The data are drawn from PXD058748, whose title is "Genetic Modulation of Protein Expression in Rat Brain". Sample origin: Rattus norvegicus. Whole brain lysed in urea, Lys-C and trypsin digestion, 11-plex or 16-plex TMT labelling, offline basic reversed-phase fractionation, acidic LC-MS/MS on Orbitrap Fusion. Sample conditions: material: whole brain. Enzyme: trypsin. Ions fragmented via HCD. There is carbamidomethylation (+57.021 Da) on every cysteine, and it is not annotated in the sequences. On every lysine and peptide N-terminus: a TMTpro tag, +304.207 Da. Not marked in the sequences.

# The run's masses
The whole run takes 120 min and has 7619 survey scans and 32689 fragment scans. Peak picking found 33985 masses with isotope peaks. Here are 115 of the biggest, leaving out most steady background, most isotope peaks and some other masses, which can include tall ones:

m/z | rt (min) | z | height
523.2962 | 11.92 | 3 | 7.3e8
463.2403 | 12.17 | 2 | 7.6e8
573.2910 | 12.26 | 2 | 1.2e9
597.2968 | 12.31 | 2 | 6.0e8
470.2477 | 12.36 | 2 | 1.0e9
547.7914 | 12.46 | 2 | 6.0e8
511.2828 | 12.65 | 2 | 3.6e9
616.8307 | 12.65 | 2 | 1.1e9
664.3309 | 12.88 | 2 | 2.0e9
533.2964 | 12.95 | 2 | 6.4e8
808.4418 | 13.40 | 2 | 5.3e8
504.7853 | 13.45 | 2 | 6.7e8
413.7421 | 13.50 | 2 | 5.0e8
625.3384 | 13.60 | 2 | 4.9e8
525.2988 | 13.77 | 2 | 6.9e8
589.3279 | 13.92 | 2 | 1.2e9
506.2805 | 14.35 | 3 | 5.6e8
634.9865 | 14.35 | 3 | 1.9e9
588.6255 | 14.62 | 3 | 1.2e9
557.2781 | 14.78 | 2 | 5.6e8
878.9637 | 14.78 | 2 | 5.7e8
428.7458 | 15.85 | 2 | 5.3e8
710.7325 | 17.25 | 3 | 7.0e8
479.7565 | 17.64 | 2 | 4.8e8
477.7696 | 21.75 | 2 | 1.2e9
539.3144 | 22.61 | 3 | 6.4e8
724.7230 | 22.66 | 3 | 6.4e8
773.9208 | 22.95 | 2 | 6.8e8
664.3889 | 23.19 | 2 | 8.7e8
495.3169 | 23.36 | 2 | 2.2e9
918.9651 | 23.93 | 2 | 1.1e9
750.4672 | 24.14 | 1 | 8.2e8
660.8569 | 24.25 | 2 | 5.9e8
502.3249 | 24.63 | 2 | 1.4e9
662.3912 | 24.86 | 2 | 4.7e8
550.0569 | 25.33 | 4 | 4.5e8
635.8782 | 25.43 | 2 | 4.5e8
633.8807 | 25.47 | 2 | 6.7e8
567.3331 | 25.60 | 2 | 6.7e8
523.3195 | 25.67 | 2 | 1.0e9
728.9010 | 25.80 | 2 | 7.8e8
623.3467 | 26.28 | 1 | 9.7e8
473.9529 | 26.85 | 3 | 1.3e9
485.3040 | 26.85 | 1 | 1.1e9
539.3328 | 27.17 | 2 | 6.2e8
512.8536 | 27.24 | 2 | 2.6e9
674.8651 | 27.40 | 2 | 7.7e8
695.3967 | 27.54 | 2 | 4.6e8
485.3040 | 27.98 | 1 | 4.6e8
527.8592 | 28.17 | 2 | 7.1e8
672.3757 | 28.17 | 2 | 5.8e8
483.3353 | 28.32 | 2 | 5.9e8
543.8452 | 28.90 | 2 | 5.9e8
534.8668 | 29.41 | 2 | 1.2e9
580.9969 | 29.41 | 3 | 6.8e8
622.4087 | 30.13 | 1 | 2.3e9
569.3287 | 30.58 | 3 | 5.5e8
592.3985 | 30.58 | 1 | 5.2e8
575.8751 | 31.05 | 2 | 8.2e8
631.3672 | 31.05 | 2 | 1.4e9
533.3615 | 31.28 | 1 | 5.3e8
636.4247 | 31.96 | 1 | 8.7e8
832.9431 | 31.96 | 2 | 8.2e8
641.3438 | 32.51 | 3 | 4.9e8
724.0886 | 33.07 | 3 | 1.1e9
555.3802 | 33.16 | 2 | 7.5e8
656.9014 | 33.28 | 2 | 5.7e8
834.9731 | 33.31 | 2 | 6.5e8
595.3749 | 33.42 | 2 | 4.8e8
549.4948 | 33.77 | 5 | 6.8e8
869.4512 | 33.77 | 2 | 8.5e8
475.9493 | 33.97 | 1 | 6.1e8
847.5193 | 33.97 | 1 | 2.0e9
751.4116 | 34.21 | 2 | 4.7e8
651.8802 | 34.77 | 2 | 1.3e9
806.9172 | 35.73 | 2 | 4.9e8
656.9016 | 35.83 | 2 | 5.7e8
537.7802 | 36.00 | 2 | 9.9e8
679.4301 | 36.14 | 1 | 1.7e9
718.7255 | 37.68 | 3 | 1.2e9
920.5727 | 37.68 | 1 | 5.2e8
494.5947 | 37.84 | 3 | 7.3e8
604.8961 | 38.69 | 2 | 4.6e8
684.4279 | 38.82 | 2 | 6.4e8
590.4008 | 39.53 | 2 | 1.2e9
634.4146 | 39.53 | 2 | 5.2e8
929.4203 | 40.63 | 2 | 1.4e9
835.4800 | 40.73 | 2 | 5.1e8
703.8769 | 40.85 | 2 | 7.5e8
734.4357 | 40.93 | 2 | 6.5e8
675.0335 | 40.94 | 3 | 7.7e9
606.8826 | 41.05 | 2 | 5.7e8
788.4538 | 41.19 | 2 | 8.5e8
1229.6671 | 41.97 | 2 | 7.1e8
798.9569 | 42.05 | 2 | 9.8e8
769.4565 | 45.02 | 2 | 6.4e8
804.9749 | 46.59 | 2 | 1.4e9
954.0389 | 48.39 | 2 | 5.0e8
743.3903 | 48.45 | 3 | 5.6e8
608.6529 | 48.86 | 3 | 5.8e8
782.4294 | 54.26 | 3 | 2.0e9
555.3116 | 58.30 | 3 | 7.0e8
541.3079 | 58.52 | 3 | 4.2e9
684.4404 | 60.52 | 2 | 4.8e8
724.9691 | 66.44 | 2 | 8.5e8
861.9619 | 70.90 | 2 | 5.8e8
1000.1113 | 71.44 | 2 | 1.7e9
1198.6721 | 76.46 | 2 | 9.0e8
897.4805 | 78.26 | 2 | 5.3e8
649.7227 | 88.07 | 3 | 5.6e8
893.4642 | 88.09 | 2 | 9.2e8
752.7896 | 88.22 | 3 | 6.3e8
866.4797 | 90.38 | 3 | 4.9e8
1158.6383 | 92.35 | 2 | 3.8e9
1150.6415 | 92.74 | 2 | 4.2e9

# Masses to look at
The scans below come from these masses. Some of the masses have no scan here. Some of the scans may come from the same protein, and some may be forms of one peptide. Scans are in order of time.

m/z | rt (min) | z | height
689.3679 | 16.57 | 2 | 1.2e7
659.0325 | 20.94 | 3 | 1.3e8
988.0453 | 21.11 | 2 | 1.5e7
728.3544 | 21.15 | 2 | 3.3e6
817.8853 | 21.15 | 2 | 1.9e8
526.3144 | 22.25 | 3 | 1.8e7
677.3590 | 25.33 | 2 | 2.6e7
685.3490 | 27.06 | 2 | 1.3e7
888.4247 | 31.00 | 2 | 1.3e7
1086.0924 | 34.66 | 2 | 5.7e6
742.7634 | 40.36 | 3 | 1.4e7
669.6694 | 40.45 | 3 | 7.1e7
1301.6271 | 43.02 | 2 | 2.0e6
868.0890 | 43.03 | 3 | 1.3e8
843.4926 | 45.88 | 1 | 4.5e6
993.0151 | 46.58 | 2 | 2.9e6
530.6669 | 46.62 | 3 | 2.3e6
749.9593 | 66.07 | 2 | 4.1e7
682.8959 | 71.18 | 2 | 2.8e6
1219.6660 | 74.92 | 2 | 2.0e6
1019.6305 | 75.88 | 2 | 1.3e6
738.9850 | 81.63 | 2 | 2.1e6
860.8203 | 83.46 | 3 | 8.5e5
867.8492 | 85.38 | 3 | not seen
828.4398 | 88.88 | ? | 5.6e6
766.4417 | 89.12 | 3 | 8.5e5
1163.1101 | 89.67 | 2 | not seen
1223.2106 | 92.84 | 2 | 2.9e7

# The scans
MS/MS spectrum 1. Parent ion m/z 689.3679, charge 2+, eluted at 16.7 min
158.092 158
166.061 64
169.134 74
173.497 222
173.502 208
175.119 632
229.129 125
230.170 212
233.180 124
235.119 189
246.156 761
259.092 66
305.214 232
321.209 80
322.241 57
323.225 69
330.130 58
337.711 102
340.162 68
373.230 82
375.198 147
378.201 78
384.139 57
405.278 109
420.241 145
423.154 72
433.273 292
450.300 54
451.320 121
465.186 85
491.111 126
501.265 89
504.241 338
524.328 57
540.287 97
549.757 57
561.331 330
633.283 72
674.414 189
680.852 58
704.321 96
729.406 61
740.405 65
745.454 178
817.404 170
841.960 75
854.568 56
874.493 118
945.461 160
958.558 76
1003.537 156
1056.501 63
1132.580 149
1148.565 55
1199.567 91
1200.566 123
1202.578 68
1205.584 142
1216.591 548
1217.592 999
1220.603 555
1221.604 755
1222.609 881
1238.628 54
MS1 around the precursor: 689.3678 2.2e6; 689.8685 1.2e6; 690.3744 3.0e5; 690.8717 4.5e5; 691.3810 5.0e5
Possible peptides:
1. QQLAEEEAR (high)
From: Inverted formin 2 (Inf2, A0ABK0LVR6)
Peak assignments:
158.092  y1-NH3
175.119  y1
229.129  y2-NH3
246.156  y2
305.214  tag ion
330.130  internal AEE
375.198  y3
405.278  a1
433.273  b1
504.241  y4
561.331  b2
633.283  y5
674.414  b3
680.852  prec-NH3²⁺
704.321  y6
745.454  b4
817.404  y7
874.493  b5
945.461  y8
1003.537  b6
1132.580  b7

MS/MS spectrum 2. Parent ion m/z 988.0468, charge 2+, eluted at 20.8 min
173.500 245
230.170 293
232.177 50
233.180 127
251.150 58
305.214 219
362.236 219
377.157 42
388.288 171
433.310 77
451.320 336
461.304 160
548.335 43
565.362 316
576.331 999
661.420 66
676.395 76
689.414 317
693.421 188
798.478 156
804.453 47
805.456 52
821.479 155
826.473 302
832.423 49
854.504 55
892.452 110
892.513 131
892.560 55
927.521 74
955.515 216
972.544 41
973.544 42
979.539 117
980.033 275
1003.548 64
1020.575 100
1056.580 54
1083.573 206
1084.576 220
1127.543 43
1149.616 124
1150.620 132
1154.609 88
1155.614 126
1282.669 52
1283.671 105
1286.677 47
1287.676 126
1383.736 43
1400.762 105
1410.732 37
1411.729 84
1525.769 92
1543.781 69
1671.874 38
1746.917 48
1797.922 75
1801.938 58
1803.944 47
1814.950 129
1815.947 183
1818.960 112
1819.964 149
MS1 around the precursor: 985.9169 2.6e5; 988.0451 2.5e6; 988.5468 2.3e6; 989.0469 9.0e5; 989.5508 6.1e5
Possible peptides:
1. GVDLHEQAQQNK (high)
From: small monomeric GTPase (Rab5b, F7F3T1)
Peak assignments:
251.150  internal LH
305.214  tag ion
362.236  b1
433.310  a2
451.320  y1
461.304  b2
548.335  a3
565.362  y2
576.331  b3
661.420  a4
676.395  y3-NH3
689.414  b4
693.421  y3
798.478  a5
804.453  y4-NH3
821.479  y4
826.473  b5
892.513  y5
927.521  a6
955.515  b6
979.539  prec-NH3²⁺
1003.548  y6-NH3
1020.575  y6
1083.573  b7
1084.576  b7+i
1149.616  y7
1150.620  y7+i
1154.609  b8
1282.669  b9
1286.677  y8
1410.732  b10

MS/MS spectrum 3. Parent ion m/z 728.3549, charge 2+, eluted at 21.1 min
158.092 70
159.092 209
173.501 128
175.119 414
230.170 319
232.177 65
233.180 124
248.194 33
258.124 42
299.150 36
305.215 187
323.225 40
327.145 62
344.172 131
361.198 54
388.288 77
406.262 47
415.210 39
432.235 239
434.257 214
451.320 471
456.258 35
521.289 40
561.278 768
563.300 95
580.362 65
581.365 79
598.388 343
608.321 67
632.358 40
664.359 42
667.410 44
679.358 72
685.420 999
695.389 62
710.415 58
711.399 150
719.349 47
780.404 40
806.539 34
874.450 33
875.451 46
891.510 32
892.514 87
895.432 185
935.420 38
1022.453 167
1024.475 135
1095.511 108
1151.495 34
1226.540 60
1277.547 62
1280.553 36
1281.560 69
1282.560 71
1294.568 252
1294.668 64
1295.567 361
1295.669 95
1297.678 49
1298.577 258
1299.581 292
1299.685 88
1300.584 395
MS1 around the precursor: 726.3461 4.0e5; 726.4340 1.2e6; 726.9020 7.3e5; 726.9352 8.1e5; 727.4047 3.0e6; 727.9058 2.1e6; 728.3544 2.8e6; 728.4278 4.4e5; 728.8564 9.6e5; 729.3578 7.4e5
Possible peptides:
1. ESSATDEAWR (high)
From: Nucleoporin 160 (Nup160, D3ZBL6)
Peak assignments:
158.092  y1-NH3
159.092  imm(W)
175.119  y1
305.215  tag ion
344.172  y2-NH3
361.198  y2
406.262  a1
415.210  y3-NH3
432.235  y3
434.257  b1
521.289  b2
561.278  y4
608.321  b3
679.358  b4
719.349  prec-H2O²⁺
780.404  b5
895.432  b6
935.420  y8
1022.453  y9
1024.475  b7
1095.511  b8

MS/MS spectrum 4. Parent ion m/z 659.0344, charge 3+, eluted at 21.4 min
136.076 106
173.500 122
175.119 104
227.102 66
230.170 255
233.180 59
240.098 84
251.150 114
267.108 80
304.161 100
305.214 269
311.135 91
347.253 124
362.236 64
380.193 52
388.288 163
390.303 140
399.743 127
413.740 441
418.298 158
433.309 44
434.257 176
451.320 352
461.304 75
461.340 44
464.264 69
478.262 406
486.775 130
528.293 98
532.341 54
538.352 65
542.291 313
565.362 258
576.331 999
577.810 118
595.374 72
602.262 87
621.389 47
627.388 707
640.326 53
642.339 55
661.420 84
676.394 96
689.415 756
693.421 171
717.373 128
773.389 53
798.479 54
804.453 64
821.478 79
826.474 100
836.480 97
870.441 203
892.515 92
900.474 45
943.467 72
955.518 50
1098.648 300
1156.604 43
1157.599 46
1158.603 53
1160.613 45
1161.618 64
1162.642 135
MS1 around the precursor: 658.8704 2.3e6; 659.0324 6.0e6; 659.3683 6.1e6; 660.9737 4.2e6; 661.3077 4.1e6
The same neutral mass as scan 2, at another charge. Recurring here: that scan's b4, b5, b6, y1, y2, y3, y4 and y5.
Possible peptides:
1. GVDLHEQAQQNK (high)
From: small monomeric GTPase (Rab5b, F7F3T1)
Peak assignments:
251.150  internal LH
267.108  internal HE
305.214  tag ion
362.236  b1
380.193  internal LHE
413.740  b5²⁺
433.309  a2
451.320  y1
461.304  b2
478.262  b6²⁺
542.291  b7²⁺
565.362  y2
576.331  b3
577.810  b8²⁺
661.420  a4
676.394  y3-NH3
689.415  b4
693.421  y3
798.479  a5
804.453  y4-NH3
821.478  y4
826.474  b5
892.515  y5
955.518  b6

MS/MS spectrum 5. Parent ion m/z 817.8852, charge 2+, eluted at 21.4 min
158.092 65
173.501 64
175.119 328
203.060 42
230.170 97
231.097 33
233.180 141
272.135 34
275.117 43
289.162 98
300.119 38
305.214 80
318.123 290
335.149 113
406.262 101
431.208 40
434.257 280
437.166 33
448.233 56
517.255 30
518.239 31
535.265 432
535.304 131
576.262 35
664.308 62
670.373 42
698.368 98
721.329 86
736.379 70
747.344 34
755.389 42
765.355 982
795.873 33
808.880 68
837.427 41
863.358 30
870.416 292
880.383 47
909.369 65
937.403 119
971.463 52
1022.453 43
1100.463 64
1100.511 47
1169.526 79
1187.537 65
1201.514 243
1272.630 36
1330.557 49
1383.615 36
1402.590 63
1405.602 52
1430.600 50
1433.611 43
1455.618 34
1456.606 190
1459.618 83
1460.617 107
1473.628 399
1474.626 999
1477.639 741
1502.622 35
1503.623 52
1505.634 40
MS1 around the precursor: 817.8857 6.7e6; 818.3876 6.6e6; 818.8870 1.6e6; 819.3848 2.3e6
Possible peptides:
1. ETYGDTESICR (high)
From: Plasma membrane calcium-transporting ATPase 2 (Atp2b2, P11506)
Peak assignments:
158.092  y1-NH3
175.119  y1
231.097  internal TE
305.214  tag ion
318.123  y2-NH3
335.149  y2
406.262  a1
431.208  y3-NH3
434.257  b1
437.166  internal TYGD
448.233  y3
517.255  y4-H2O
518.239  y4-NH3
535.265  y4
535.304  b2
664.308  y5
670.373  a3
698.368  b3
747.344  y6-H2O
755.389  b4
765.355  y6
808.880  prec-H2O²⁺
863.358  y7-NH3
870.416  b5
880.383  y7
937.403  y8
971.463  b6
1100.463  y9
1100.511  b7
1169.526  b8-H2O
1187.537  b8
1201.514  y10

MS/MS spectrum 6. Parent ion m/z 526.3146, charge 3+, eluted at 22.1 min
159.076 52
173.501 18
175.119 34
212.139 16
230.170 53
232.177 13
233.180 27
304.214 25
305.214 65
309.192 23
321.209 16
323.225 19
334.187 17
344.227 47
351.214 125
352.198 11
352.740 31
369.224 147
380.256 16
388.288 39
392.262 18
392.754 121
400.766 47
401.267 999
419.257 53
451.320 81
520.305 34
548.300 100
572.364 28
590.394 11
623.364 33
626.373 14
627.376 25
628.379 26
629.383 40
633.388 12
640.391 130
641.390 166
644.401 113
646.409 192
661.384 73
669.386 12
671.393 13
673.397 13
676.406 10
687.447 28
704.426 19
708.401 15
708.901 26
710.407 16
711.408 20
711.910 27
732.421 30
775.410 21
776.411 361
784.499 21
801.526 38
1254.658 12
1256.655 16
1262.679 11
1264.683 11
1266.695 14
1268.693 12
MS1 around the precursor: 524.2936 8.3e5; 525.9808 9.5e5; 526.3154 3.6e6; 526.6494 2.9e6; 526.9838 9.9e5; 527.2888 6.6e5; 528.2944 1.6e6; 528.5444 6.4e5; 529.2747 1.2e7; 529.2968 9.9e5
Possible peptides:
1. NEIDPPRK (high)
From: Serine/threonine-protein kinase BRSK2 (Brsk2, D3ZML2)
Peak assignments:
304.214  y2²⁺
305.214  tag ion
344.227  y3-NH3²⁺
351.214  internal PPR
352.740  y3²⁺
392.754  y4-NH3²⁺
401.267  y4²⁺
419.257  b1
451.320  y1
548.300  b2
590.394  y2-NH3
633.388  a3
661.384  b3
687.447  y3-NH3
776.411  b4
784.499  y4-NH3
801.526  y4

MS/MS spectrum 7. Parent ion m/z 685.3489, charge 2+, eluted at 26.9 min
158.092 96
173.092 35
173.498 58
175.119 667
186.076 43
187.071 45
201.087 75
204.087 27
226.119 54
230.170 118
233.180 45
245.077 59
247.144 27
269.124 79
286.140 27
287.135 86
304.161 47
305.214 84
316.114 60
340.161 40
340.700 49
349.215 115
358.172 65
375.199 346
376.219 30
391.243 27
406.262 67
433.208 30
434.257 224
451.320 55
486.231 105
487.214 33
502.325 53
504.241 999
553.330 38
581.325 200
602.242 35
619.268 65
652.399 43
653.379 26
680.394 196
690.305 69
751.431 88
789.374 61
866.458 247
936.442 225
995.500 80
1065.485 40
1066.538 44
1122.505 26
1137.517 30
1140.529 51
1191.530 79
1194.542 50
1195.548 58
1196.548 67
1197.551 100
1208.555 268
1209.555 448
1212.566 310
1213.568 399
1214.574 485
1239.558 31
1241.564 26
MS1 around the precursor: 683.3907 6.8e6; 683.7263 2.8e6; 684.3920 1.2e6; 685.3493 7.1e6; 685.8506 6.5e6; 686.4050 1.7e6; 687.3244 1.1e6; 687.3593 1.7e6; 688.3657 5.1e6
Possible peptides:
1. EFVADEAER (high)
From: Ribosomal protein S6 kinase (Rps6ka5, D3ZY17)
Peak assignments:
158.092  y1-NH3
173.092  internal EA-CO
175.119  y1
187.071  internal AD
201.087  internal EA
245.077  internal DE
247.144  internal FV
286.140  internal VAD
287.135  y2-NH3
304.161  y2
305.214  tag ion
316.114  internal ADE
358.172  y3-NH3
375.199  y3
406.262  a1
433.208  internal FVAD
434.257  b1
486.231  y4-H2O
487.214  y4-NH3
504.241  y4
553.330  a2
581.325  b2
602.242  y5-NH3
619.268  y5
652.399  a3
680.394  b3
690.305  y6
751.431  b4
789.374  y7
866.458  b5
936.442  y8
995.500  b6
1066.538  b7

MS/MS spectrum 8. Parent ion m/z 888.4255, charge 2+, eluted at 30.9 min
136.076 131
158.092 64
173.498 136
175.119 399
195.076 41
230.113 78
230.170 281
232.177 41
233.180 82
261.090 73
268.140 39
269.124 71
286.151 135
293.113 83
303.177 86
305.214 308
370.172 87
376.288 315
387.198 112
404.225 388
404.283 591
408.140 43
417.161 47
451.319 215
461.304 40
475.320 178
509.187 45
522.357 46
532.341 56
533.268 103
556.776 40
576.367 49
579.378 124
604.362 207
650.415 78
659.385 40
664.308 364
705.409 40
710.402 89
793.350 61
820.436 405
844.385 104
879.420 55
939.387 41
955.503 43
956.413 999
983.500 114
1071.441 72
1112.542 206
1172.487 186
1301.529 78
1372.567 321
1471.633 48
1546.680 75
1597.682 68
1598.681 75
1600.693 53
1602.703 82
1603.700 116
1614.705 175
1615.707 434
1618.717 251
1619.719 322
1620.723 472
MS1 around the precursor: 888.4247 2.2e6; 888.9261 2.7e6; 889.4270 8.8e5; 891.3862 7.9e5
Possible peptides:
1. VAETDYEMETQR (high)
From: Neurofibromin (Nf1, P97526)
Peak assignments:
136.076  imm(Y)
158.092  y1-NH3
175.119  y1
230.113  internal TQ
261.090  internal EM
286.151  y2-NH3
293.113  internal YE
303.177  y2
305.214  tag ion
376.288  a1
387.198  y3-NH3
404.225  y3
404.283  b1
408.140  internal DYE
417.161  internal AETD
475.320  b2
509.187  internal ETDY
533.268  y4
576.367  a3
604.362  b3
664.308  y5
705.409  b4
793.350  y6
820.436  b5
879.420  prec-H2O²⁺
939.387  y7-NH3
955.503  a6
956.413  y7
983.500  b6
1071.441  y8
1112.542  b7
1172.487  y9
1301.529  y10
1372.567  y11

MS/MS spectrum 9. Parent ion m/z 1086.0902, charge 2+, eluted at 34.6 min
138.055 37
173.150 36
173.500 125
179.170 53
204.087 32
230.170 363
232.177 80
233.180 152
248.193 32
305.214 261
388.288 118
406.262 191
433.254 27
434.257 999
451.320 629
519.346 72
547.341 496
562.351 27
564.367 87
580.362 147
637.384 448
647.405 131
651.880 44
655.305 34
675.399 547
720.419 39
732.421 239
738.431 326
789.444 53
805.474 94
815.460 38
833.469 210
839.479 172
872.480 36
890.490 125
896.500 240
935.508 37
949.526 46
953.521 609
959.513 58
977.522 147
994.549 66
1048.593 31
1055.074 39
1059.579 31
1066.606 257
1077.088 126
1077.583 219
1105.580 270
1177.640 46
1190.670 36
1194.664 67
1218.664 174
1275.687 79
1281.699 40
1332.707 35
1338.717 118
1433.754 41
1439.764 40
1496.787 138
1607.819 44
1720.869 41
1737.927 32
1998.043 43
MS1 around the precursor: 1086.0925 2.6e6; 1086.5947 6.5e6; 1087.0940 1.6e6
Possible peptides:
1. ELQGTGSQLGGTTGEK (high)
From: Translation initiation factor eIF2B subunit delta (Eif2b4, Q63186)
Peak assignments:
305.214  tag ion
406.262  a1
434.257  b1
451.320  y1
519.346  a2
547.341  b2
562.351  y2-H2O
580.362  y2
637.384  y3
647.405  a3
675.399  b3
720.419  y4-H2O
732.421  b4
738.431  y4
805.474  a5
815.460  b5-H2O
833.469  b5
839.479  y5
872.480  b6-H2O
890.490  b6
896.500  y6
935.508  y7-H2O
949.526  a7
953.521  y7
959.513  b7-H2O
977.522  b7
1048.593  y8-H2O
1066.606  y8
1077.088  prec-H2O²⁺
1077.583  prec-NH3²⁺
1105.580  b8
1177.640  y9-NH3
1190.670  a9
1194.664  y9
1218.664  b9
1275.687  b10
1281.699  y10
1332.707  b11
1338.717  y11
1433.754  b12
1439.764  y12
1496.787  y13
1607.819  y14-NH3
1720.869  b15
1737.927  y15

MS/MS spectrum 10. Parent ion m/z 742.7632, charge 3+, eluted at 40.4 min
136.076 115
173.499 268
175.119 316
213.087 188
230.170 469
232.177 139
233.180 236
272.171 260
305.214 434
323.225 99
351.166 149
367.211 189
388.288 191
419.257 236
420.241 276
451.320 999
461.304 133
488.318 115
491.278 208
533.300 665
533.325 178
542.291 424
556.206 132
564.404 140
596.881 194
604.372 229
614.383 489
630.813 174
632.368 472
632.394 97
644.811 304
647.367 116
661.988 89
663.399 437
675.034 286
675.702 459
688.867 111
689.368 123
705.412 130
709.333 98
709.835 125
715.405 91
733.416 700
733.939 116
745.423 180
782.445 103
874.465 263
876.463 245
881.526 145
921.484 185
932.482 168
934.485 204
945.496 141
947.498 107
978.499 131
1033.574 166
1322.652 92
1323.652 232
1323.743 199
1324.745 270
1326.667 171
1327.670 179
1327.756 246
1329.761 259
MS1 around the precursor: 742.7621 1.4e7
Possible peptides:
1. DLVEDASPKPDK (high)
From: A-kinase anchor protein SPHKAP (Sphkap, P0C6C0)
Peak assignments:
305.214  tag ion
420.241  b1
451.320  y1
533.325  b2
596.881  y5²⁺
614.383  b3-H2O
632.394  b3
663.399  y3
782.445  b9²⁺
876.463  b5
947.498  b6

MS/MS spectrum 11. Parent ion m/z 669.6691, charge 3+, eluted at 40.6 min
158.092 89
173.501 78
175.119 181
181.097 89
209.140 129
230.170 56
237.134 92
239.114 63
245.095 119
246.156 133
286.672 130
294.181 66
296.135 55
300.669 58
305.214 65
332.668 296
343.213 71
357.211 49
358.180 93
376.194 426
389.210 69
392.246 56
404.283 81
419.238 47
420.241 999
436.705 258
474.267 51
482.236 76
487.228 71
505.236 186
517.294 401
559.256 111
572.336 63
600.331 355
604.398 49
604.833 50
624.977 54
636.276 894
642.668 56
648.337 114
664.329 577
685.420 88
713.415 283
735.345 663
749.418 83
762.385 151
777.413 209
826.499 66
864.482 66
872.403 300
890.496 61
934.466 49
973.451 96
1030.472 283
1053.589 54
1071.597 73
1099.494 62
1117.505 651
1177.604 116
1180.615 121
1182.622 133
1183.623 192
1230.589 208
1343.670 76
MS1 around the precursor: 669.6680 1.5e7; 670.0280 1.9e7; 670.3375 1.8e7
Possible peptides:
1. DPM(ox)LLSGTHVMEGSGR (high)
From: Plasma membrane calcium-transporting ATPase 2 (Atp2b2, P11506) (or a close relative)
Peak assignments:
158.092  y1-NH3
175.119  y1
209.140  internal HV-CO
237.134  internal HV
239.114  internal TH
245.095  internal PM(ox)
296.135  internal GTH
305.214  tag ion
358.180  y4-H2O
376.194  y4
392.246  a1
420.241  b1
436.705  y8²⁺
487.228  y9²⁺
505.236  y5
517.294  b2
559.256  y11²⁺
600.331  b3-CH4SO
636.276  y6
648.337  prec-CH4SO³⁺
664.329  b3
713.415  b4-CH4SO
735.345  y7
749.418  a4
777.413  b4
826.499  b5-CH4SO
872.403  y8
890.496  b5
973.451  y9
1030.472  y10
1071.597  b8-CH4SO
1099.494  y11-H2O
1117.505  y11
1230.589  y12
1343.670  y13

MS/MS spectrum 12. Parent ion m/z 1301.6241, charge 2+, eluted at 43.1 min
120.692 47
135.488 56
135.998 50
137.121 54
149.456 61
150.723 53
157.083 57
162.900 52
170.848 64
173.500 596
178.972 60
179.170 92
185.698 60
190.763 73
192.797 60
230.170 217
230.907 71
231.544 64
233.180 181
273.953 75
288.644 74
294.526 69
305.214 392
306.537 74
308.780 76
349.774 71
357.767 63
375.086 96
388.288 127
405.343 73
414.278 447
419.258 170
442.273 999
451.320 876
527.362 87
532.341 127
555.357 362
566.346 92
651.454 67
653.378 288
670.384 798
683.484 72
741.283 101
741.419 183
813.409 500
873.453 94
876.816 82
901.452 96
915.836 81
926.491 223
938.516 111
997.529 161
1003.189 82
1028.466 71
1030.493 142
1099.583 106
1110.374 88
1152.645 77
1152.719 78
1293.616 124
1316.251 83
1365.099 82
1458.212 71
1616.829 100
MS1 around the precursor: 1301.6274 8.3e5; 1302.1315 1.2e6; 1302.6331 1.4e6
Possible peptides:
1. HLDACETMGNATAICSDK (high)
From: Plasma membrane calcium-transporting ATPase 2 (Atp2b2, P11506) (or a close relative)
Peak assignments:
305.214  tag ion
414.278  a1
442.273  b1
451.320  y1
527.362  a2
555.357  b2
566.346  y2
653.378  y3
670.384  b3
741.419  b4
813.409  y4
873.453  a5
901.452  b5
926.491  y5
997.529  y6
1030.493  b6

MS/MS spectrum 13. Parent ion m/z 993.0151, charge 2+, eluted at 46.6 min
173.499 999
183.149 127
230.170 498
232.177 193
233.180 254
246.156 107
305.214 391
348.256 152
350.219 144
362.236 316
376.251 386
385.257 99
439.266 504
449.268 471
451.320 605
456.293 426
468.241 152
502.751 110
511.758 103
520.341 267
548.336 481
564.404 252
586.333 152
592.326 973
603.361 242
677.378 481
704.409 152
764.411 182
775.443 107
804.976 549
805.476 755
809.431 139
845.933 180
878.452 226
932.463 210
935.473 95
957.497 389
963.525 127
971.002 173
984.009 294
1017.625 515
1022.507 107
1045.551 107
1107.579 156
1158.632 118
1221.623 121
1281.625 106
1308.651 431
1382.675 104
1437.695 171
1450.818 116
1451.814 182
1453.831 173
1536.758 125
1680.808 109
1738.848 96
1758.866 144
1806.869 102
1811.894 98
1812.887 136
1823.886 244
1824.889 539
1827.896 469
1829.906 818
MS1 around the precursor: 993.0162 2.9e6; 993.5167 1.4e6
Possible peptides:
1. GSVESNGSSTATFPLRA (high)
From: Neural cell adhesion molecule L1-like protein (Chl1, M0RC17)
Peak assignments:
246.156  y2
305.214  tag ion
362.236  b1
439.266  y4-NH3
449.268  b2
456.293  y4
520.341  a3
548.336  b3
586.333  y5-NH3
603.361  y5
677.378  b4
704.409  y6
764.411  b5
775.443  y7
878.452  b6
935.473  b7
963.525  y9
984.009  prec-H2O²⁺
1022.507  b8
1107.579  y11
1221.623  y12
1281.625  b11
1308.651  y13
1382.675  b12
1437.695  y14
1536.758  y15

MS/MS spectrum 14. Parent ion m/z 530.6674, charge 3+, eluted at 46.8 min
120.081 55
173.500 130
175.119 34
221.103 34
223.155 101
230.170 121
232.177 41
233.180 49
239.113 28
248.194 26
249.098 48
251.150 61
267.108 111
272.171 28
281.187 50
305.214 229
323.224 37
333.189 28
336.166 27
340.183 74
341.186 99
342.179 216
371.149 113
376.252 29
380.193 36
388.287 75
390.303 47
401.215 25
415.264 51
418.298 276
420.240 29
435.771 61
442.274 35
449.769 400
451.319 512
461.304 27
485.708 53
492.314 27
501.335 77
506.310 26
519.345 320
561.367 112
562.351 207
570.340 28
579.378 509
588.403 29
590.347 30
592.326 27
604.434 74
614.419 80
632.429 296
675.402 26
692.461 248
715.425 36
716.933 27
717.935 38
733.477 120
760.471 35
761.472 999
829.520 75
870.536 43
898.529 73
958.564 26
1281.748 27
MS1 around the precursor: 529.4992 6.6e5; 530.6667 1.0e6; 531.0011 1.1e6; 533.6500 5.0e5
Possible peptides:
1. LTLEHIQK (high)
From: Serine/threonine-protein kinase BRSK2 (Brsk2, D3ZML2)
Peak assignments:
223.155  internal HI-CO
239.113  internal EH-CO
249.098  internal EH-H2O
251.150  internal HI
267.108  internal EH
305.214  tag ion
380.193  internal LEH
390.303  a1
415.264  y4²⁺
418.298  b1
449.769  b5²⁺
451.319  y1
501.335  b2-H2O
506.310  b6²⁺
519.345  b2
561.367  y2-H2O
562.351  y2-NH3
570.340  b7²⁺
579.378  y2
604.434  a3
614.419  b3-H2O
632.429  b3
692.461  y3
733.477  a4
761.472  b4
829.520  y4
870.536  a5
898.529  b5
958.564  y5

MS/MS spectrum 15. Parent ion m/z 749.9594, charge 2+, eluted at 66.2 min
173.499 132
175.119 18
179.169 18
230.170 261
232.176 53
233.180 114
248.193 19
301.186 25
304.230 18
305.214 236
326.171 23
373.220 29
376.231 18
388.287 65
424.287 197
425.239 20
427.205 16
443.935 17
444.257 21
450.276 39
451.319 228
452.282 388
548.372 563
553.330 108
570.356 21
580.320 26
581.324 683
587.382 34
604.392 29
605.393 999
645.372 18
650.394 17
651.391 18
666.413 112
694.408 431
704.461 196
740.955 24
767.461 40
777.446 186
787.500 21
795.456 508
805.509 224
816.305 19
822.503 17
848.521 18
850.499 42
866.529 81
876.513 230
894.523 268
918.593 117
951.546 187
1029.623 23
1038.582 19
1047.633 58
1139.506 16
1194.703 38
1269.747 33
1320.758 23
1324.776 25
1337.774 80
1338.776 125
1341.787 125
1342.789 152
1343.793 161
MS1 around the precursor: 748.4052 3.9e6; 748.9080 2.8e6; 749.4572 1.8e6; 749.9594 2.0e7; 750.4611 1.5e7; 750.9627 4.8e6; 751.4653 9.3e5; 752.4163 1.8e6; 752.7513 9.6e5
Possible peptides:
1. FEITVGPK (high)
From: AP-3 complex subunit mu-2 (Ap3m2, P53678)
Peak assignments:
305.214  tag ion
424.287  a1
451.319  y1
452.282  b1
548.372  y2
553.330  a2
581.324  b2
587.382  y3-H2O
605.393  y3
666.413  a3
694.408  b3
704.461  y4
740.955  prec-H2O²⁺
767.461  a4
777.446  b4-H2O
787.500  y5-H2O
795.456  b4
805.509  y5
866.529  a5
876.513  b5-H2O
894.523  b5
918.593  y6
951.546  b6
1029.623  y7-H2O
1047.633  y7

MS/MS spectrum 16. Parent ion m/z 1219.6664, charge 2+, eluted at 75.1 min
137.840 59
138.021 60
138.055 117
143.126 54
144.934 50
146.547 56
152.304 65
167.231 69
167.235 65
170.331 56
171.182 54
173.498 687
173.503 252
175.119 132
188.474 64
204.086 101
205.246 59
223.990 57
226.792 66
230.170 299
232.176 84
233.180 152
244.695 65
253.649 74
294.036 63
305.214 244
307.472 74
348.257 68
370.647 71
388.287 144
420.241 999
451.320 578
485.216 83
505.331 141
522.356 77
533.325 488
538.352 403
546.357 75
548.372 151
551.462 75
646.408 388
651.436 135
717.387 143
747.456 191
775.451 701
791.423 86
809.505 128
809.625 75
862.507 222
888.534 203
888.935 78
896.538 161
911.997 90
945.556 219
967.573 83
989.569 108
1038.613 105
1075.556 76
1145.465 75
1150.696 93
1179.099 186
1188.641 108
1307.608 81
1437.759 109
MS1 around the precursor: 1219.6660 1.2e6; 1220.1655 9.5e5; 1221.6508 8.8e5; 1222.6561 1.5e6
Possible peptides:
1. DILELGGPEGDAASGTISK (high)
From: DNA methyltransferase 1-associated protein 1 (Dmap1, F7FQE3)
Peak assignments:
305.214  tag ion
420.241  b1
451.320  y1
505.331  a2
533.325  b2
538.352  y2
646.408  b3
651.436  y3
747.456  a4
775.451  b4
809.505  y5
888.534  b5
896.538  y6
945.556  b6
967.573  y7
1038.613  y8

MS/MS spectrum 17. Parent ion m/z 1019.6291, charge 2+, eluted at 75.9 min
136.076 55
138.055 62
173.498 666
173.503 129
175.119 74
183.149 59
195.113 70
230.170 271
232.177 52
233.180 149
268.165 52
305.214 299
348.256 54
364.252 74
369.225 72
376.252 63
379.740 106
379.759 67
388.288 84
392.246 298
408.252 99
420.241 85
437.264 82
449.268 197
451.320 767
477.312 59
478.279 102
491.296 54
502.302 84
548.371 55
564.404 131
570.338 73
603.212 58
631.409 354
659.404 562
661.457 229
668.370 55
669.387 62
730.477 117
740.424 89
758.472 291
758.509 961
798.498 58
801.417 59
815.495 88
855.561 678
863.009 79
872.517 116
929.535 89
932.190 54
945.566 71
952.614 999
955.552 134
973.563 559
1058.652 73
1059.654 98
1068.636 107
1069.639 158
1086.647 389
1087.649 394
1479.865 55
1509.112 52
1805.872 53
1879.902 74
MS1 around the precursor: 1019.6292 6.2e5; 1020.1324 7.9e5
Possible peptides:
1. SGPIVGGTLPPPPIK (high)
From: a variant or close relative of YTH domain-containing family protein (Ythdf2, Q1JU70)
Peak assignments:
195.113  internal PP
268.165  internal GPI
305.214  tag ion
364.252  a1
392.246  b1
449.268  b2
451.320  y1
502.302  internal PPPPI
564.404  y2
631.409  a4
659.404  b4
661.457  y3
730.477  a5
758.472  b5
758.509  y4
815.495  b6
855.561  y5
872.517  b7
945.566  a8
952.614  y6
955.552  b8-H2O
973.563  b8
1058.652  a9
1068.636  b9-H2O
1086.647  b9
1087.649  b9+i

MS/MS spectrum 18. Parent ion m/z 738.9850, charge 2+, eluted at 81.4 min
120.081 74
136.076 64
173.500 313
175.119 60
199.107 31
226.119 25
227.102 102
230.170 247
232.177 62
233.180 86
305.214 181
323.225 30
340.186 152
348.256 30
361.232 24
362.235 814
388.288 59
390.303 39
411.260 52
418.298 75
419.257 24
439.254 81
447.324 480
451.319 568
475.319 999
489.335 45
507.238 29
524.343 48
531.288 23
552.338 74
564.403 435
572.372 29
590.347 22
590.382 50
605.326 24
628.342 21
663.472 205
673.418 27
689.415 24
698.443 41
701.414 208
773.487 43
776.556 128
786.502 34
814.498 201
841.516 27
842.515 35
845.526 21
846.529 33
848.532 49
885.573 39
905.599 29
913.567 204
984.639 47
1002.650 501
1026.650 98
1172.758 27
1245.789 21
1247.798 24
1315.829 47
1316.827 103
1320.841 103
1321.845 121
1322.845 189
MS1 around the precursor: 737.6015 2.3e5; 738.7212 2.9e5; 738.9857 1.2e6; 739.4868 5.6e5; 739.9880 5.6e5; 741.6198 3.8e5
Possible peptides:
1. GIPELVLK (high)
From: Integrin subunit alpha 6 (Itga6, A0ABK0LL92)
Peak assignments:
199.107  internal PE-CO
227.102  internal PE
305.214  tag ion
340.186  internal IPE
362.235  b1
439.254  internal PELV
447.324  a2
451.319  y1
475.319  b2
552.338  internal PELVL
564.403  y2
572.372  b3
663.472  y3
673.418  a4
701.414  b4
776.556  y4
786.502  a5
814.498  b5
885.573  a6
905.599  y5
913.567  b6
984.639  y6-H2O
1002.650  y6
1026.650  b7

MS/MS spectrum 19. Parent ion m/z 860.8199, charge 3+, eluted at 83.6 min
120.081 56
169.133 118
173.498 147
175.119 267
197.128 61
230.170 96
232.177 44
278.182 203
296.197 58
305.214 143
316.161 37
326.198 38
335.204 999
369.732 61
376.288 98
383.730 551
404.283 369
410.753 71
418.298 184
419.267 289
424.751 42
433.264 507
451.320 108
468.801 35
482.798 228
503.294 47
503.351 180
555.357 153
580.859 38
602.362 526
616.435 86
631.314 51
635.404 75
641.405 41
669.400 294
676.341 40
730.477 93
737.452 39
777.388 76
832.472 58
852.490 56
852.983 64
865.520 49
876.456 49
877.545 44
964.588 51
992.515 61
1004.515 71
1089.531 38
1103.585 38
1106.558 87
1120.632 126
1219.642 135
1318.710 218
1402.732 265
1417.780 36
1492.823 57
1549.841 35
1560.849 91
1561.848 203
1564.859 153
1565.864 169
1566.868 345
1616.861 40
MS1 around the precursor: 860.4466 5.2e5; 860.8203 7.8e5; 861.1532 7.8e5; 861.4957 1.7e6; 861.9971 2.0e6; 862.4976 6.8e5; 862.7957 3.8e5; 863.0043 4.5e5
Possible peptides:
1. LHNPVVLTPTTVQVTWTVDR (high)
From: Roundabout guidance receptor 2 (Robo2, A0ABK0LCL0)
Peak assignments:
169.133  internal PV-CO
175.119  y1
197.128  internal PV
278.182  b2²⁺
296.197  internal PVV
305.214  tag ion
326.198  b3-H2O²⁺
335.204  b3²⁺
383.730  b4²⁺
418.298  b1
424.751  b5-NH3²⁺
433.264  b5²⁺
482.798  b6²⁺
555.357  b2
580.859  b8-H2O²⁺
641.405  a3
669.400  b3
676.341  y5
777.388  y6
865.520  b5
876.456  y7
964.588  b6
1004.515  y8
1103.585  y9
1402.732  y12
1616.861  y14

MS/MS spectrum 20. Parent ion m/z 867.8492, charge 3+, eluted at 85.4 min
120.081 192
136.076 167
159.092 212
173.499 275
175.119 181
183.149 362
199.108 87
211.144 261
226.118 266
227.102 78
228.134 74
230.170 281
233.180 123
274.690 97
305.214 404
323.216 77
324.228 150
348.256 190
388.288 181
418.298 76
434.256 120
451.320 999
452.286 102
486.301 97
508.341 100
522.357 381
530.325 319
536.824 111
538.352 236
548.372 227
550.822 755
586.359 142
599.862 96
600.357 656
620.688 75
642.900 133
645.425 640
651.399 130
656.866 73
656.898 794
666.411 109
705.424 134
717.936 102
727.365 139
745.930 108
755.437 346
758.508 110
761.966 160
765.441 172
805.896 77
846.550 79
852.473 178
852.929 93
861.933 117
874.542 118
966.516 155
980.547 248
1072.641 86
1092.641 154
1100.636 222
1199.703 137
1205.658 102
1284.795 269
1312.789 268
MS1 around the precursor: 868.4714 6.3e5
Possible peptides:
1. RVNSLPEVLPILNSNEAK (fairly high)
From: Integrin subunit alpha 6 (Itga6, A0ABK0LL92)
Peak assignments:
305.214  tag ion
324.228  internal LPI
451.320  y1
486.301  b6²⁺
522.357  y2
550.822  b7²⁺
600.357  b8²⁺
651.399  y3
656.898  b9²⁺
705.424  b10²⁺
761.966  b11²⁺
765.441  y4
846.550  a5
852.473  y5
874.542  b5
966.516  y6
1072.641  a7
1100.636  b7
1199.703  b8
1284.795  a9
1312.789  b9

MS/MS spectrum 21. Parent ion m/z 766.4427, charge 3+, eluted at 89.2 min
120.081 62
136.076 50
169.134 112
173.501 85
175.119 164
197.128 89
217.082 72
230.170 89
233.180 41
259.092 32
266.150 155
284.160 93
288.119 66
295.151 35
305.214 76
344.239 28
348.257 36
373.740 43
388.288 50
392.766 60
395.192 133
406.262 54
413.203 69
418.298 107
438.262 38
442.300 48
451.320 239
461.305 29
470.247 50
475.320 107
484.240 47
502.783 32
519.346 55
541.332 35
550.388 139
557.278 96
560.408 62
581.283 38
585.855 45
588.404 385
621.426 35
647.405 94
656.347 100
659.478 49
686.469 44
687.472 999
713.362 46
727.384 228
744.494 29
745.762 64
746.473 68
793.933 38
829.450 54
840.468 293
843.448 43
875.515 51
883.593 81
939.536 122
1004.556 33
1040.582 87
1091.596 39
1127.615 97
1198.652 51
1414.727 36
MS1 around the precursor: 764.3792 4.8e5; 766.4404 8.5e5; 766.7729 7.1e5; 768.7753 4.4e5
Possible peptides:
1. LGLVPVSEASTVIAVSSAHR (high)
From: Molybdopterin synthase catalytic subunit (Mocs2, Q6AY59)
Peak assignments:
169.134  internal VP-CO
175.119  y1
197.128  internal VP
217.082  internal SE
266.150  internal PVS-H2O
284.160  internal PVS
288.119  internal SEA
295.151  y2-NH3
305.214  tag ion
413.203  internal PVSE
418.298  b1
470.247  y4
475.320  b2
484.240  internal PVSEA
557.278  y5
560.408  a3
588.404  b3
656.347  y6
659.478  a4
687.472  b4
727.384  y7
840.468  y8
883.593  b6
939.536  y9
1040.582  y10
1127.615  y11
1198.652  y12
1414.727  y14

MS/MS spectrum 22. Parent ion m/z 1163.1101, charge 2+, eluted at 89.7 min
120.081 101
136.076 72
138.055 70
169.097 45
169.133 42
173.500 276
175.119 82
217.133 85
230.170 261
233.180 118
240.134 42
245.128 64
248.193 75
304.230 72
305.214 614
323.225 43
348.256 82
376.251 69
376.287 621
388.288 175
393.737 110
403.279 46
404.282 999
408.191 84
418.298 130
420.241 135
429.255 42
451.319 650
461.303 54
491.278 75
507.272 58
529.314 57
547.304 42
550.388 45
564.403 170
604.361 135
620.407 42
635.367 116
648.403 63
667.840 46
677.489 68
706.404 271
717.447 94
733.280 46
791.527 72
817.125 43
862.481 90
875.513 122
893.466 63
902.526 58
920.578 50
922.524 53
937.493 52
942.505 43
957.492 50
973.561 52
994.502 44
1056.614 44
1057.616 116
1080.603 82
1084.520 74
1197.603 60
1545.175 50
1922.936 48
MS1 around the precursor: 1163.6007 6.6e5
Possible peptides:
1. VPFYMSTDCENLLK (high)
From: Serine/threonine-protein kinase MARK1 (Mark1, O08678)
Peak assignments:
120.081  imm(F)
136.076  imm(Y)
305.214  tag ion
376.287  a1
404.282  b1
408.191  internal PFY
451.319  y1
564.403  y2
620.407  a3
648.403  b3
677.489  y3
791.527  y4
920.578  y5
942.505  b5
1080.603  y6

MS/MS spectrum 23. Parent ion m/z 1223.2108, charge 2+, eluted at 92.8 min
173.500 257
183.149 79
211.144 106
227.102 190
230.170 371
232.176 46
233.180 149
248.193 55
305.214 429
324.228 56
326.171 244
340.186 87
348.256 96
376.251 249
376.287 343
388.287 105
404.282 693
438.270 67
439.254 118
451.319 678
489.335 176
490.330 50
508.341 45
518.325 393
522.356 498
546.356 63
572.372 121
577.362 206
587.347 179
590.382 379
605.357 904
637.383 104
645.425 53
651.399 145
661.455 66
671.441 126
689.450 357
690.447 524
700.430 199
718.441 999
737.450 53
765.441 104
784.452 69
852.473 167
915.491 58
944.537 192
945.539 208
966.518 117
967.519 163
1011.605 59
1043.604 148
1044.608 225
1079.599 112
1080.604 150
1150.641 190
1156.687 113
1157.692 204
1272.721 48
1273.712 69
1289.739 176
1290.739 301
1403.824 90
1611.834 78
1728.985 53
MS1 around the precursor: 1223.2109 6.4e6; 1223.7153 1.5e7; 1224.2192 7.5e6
Relative to scan 20, this peptide measures about 156.12 Da lighter. Shared peaks include scan 20's y1, y2, y3, y4, y5 and y6. Moved by the same mass: scan 20's b7 to 944.537 (b6 here), b8 to 1043.604 (b7 here), b9 to 1156.687 (b8 here).
Possible peptides:
1. VNSLPEVLPILNSNEAK (high)
From: Integrin subunit alpha 6 (Itga6, A0ABK0LL92)
Peak assignments:
183.149  internal LP-CO
211.144  internal LP
227.102  internal PE
305.214  tag ion
324.228  internal LPI
326.171  internal PEV
340.186  internal LPE
376.287  a1
404.282  b1
438.270  internal PILN
439.254  internal LPEV
451.319  y1
490.330  a2
518.325  b2
522.356  y2
577.362  a3
587.347  b3-H2O
605.357  b3
651.399  y3
690.447  a4
700.430  b4-H2O
718.441  b4
765.441  y4
852.473  y5
944.537  b6
945.539  b6+i
966.518  y6
1043.604  b7
1079.599  y7
1080.604  y7+i
1156.687  b8
1272.721  y9-NH3
1289.739  y9

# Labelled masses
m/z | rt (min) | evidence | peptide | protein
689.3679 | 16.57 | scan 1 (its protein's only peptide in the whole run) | QQLAEEEAR | Inf2 (rests on one peptide)
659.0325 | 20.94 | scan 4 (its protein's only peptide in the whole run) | GVDLHEQAQQNK | Rab5b (rests on one peptide)
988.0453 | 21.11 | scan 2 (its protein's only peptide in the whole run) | GVDLHEQAQQNK | Rab5b (rests on one peptide)
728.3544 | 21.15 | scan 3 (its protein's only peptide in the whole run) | ESSATDEAWR | Nup160 (rests on one peptide)
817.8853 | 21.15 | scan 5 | ETYGDTESICR | Atp2b2
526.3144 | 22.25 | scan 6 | NEIDPPRK | Brsk2
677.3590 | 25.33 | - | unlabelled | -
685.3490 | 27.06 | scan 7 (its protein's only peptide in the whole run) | EFVADEAER | Rps6ka5 (rests on one peptide)
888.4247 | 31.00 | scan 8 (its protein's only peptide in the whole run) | VAETDYEMETQR | Nf1 (rests on one peptide)
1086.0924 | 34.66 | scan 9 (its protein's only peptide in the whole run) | ELQGTGSQLGGTTGEK | Eif2b4 (rests on one peptide)
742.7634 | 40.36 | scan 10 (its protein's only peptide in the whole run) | DLVEDASPKPDK | Sphkap (rests on one peptide)
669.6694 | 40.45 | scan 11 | DPM(ox)LLSGTHVMEGSGR | Atp2b2 (or a close relative)
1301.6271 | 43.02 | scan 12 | HLDACETMGNATAICSDK | Atp2b2 (or a close relative)
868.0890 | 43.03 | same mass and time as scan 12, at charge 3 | HLDACETMGNATAICSDK | Atp2b2 (or a close relative)
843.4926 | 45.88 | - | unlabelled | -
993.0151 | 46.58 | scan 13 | GSVESNGSSTATFPLRA | Chl1
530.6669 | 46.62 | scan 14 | LTLEHIQK | Brsk2
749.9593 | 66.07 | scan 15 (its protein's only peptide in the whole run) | FEITVGPK | Ap3m2 (rests on one peptide)
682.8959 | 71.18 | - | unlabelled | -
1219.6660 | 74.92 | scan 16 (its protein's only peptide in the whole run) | DILELGGPEGDAASGTISK | Dmap1 (rests on one peptide)
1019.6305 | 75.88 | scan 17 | SGPIVGGTLPPPPIK | a variant or close relative of Ythdf2
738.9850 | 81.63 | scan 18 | GIPELVLK | Itga6
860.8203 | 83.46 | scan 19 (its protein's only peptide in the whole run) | LHNPVVLTPTTVQVTWTVDR | Robo2 (rests on one peptide)
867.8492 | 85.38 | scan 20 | RVNSLPEVLPILNSNEAK | Itga6
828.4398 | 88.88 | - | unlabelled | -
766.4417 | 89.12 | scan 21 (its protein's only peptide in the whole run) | LGLVPVSEASTVIAVSSAHR | Mocs2 (rests on one peptide)
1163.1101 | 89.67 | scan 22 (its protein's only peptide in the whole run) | VPFYMSTDCENLLK | Mark1 (rests on one peptide)
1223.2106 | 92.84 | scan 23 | VNSLPEVLPILNSNEAK | Itga6

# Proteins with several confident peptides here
- Scans 5, 11 and 12: 3 peptides of Plasma membrane calcium-transporting ATPase 2 (Atp2b2, P11506). These scans cover residues 48-58, 255-270 and 483-500 of its 1243 residues. 2 of the peptides could also come from a close relative.
- Scans 6 and 14: 2 peptides of Serine/threonine-protein kinase BRSK2 (Brsk2, D3ZML2). These scans cover residues 260-267 and 357-364 of its 735 residues.
- Scans 18, 20 and 23: 3 peptides of Integrin subunit alpha 6 (Itga6, A0ABK0LL92). These scans cover residues 635-652 and 699-706 of its 1129 residues.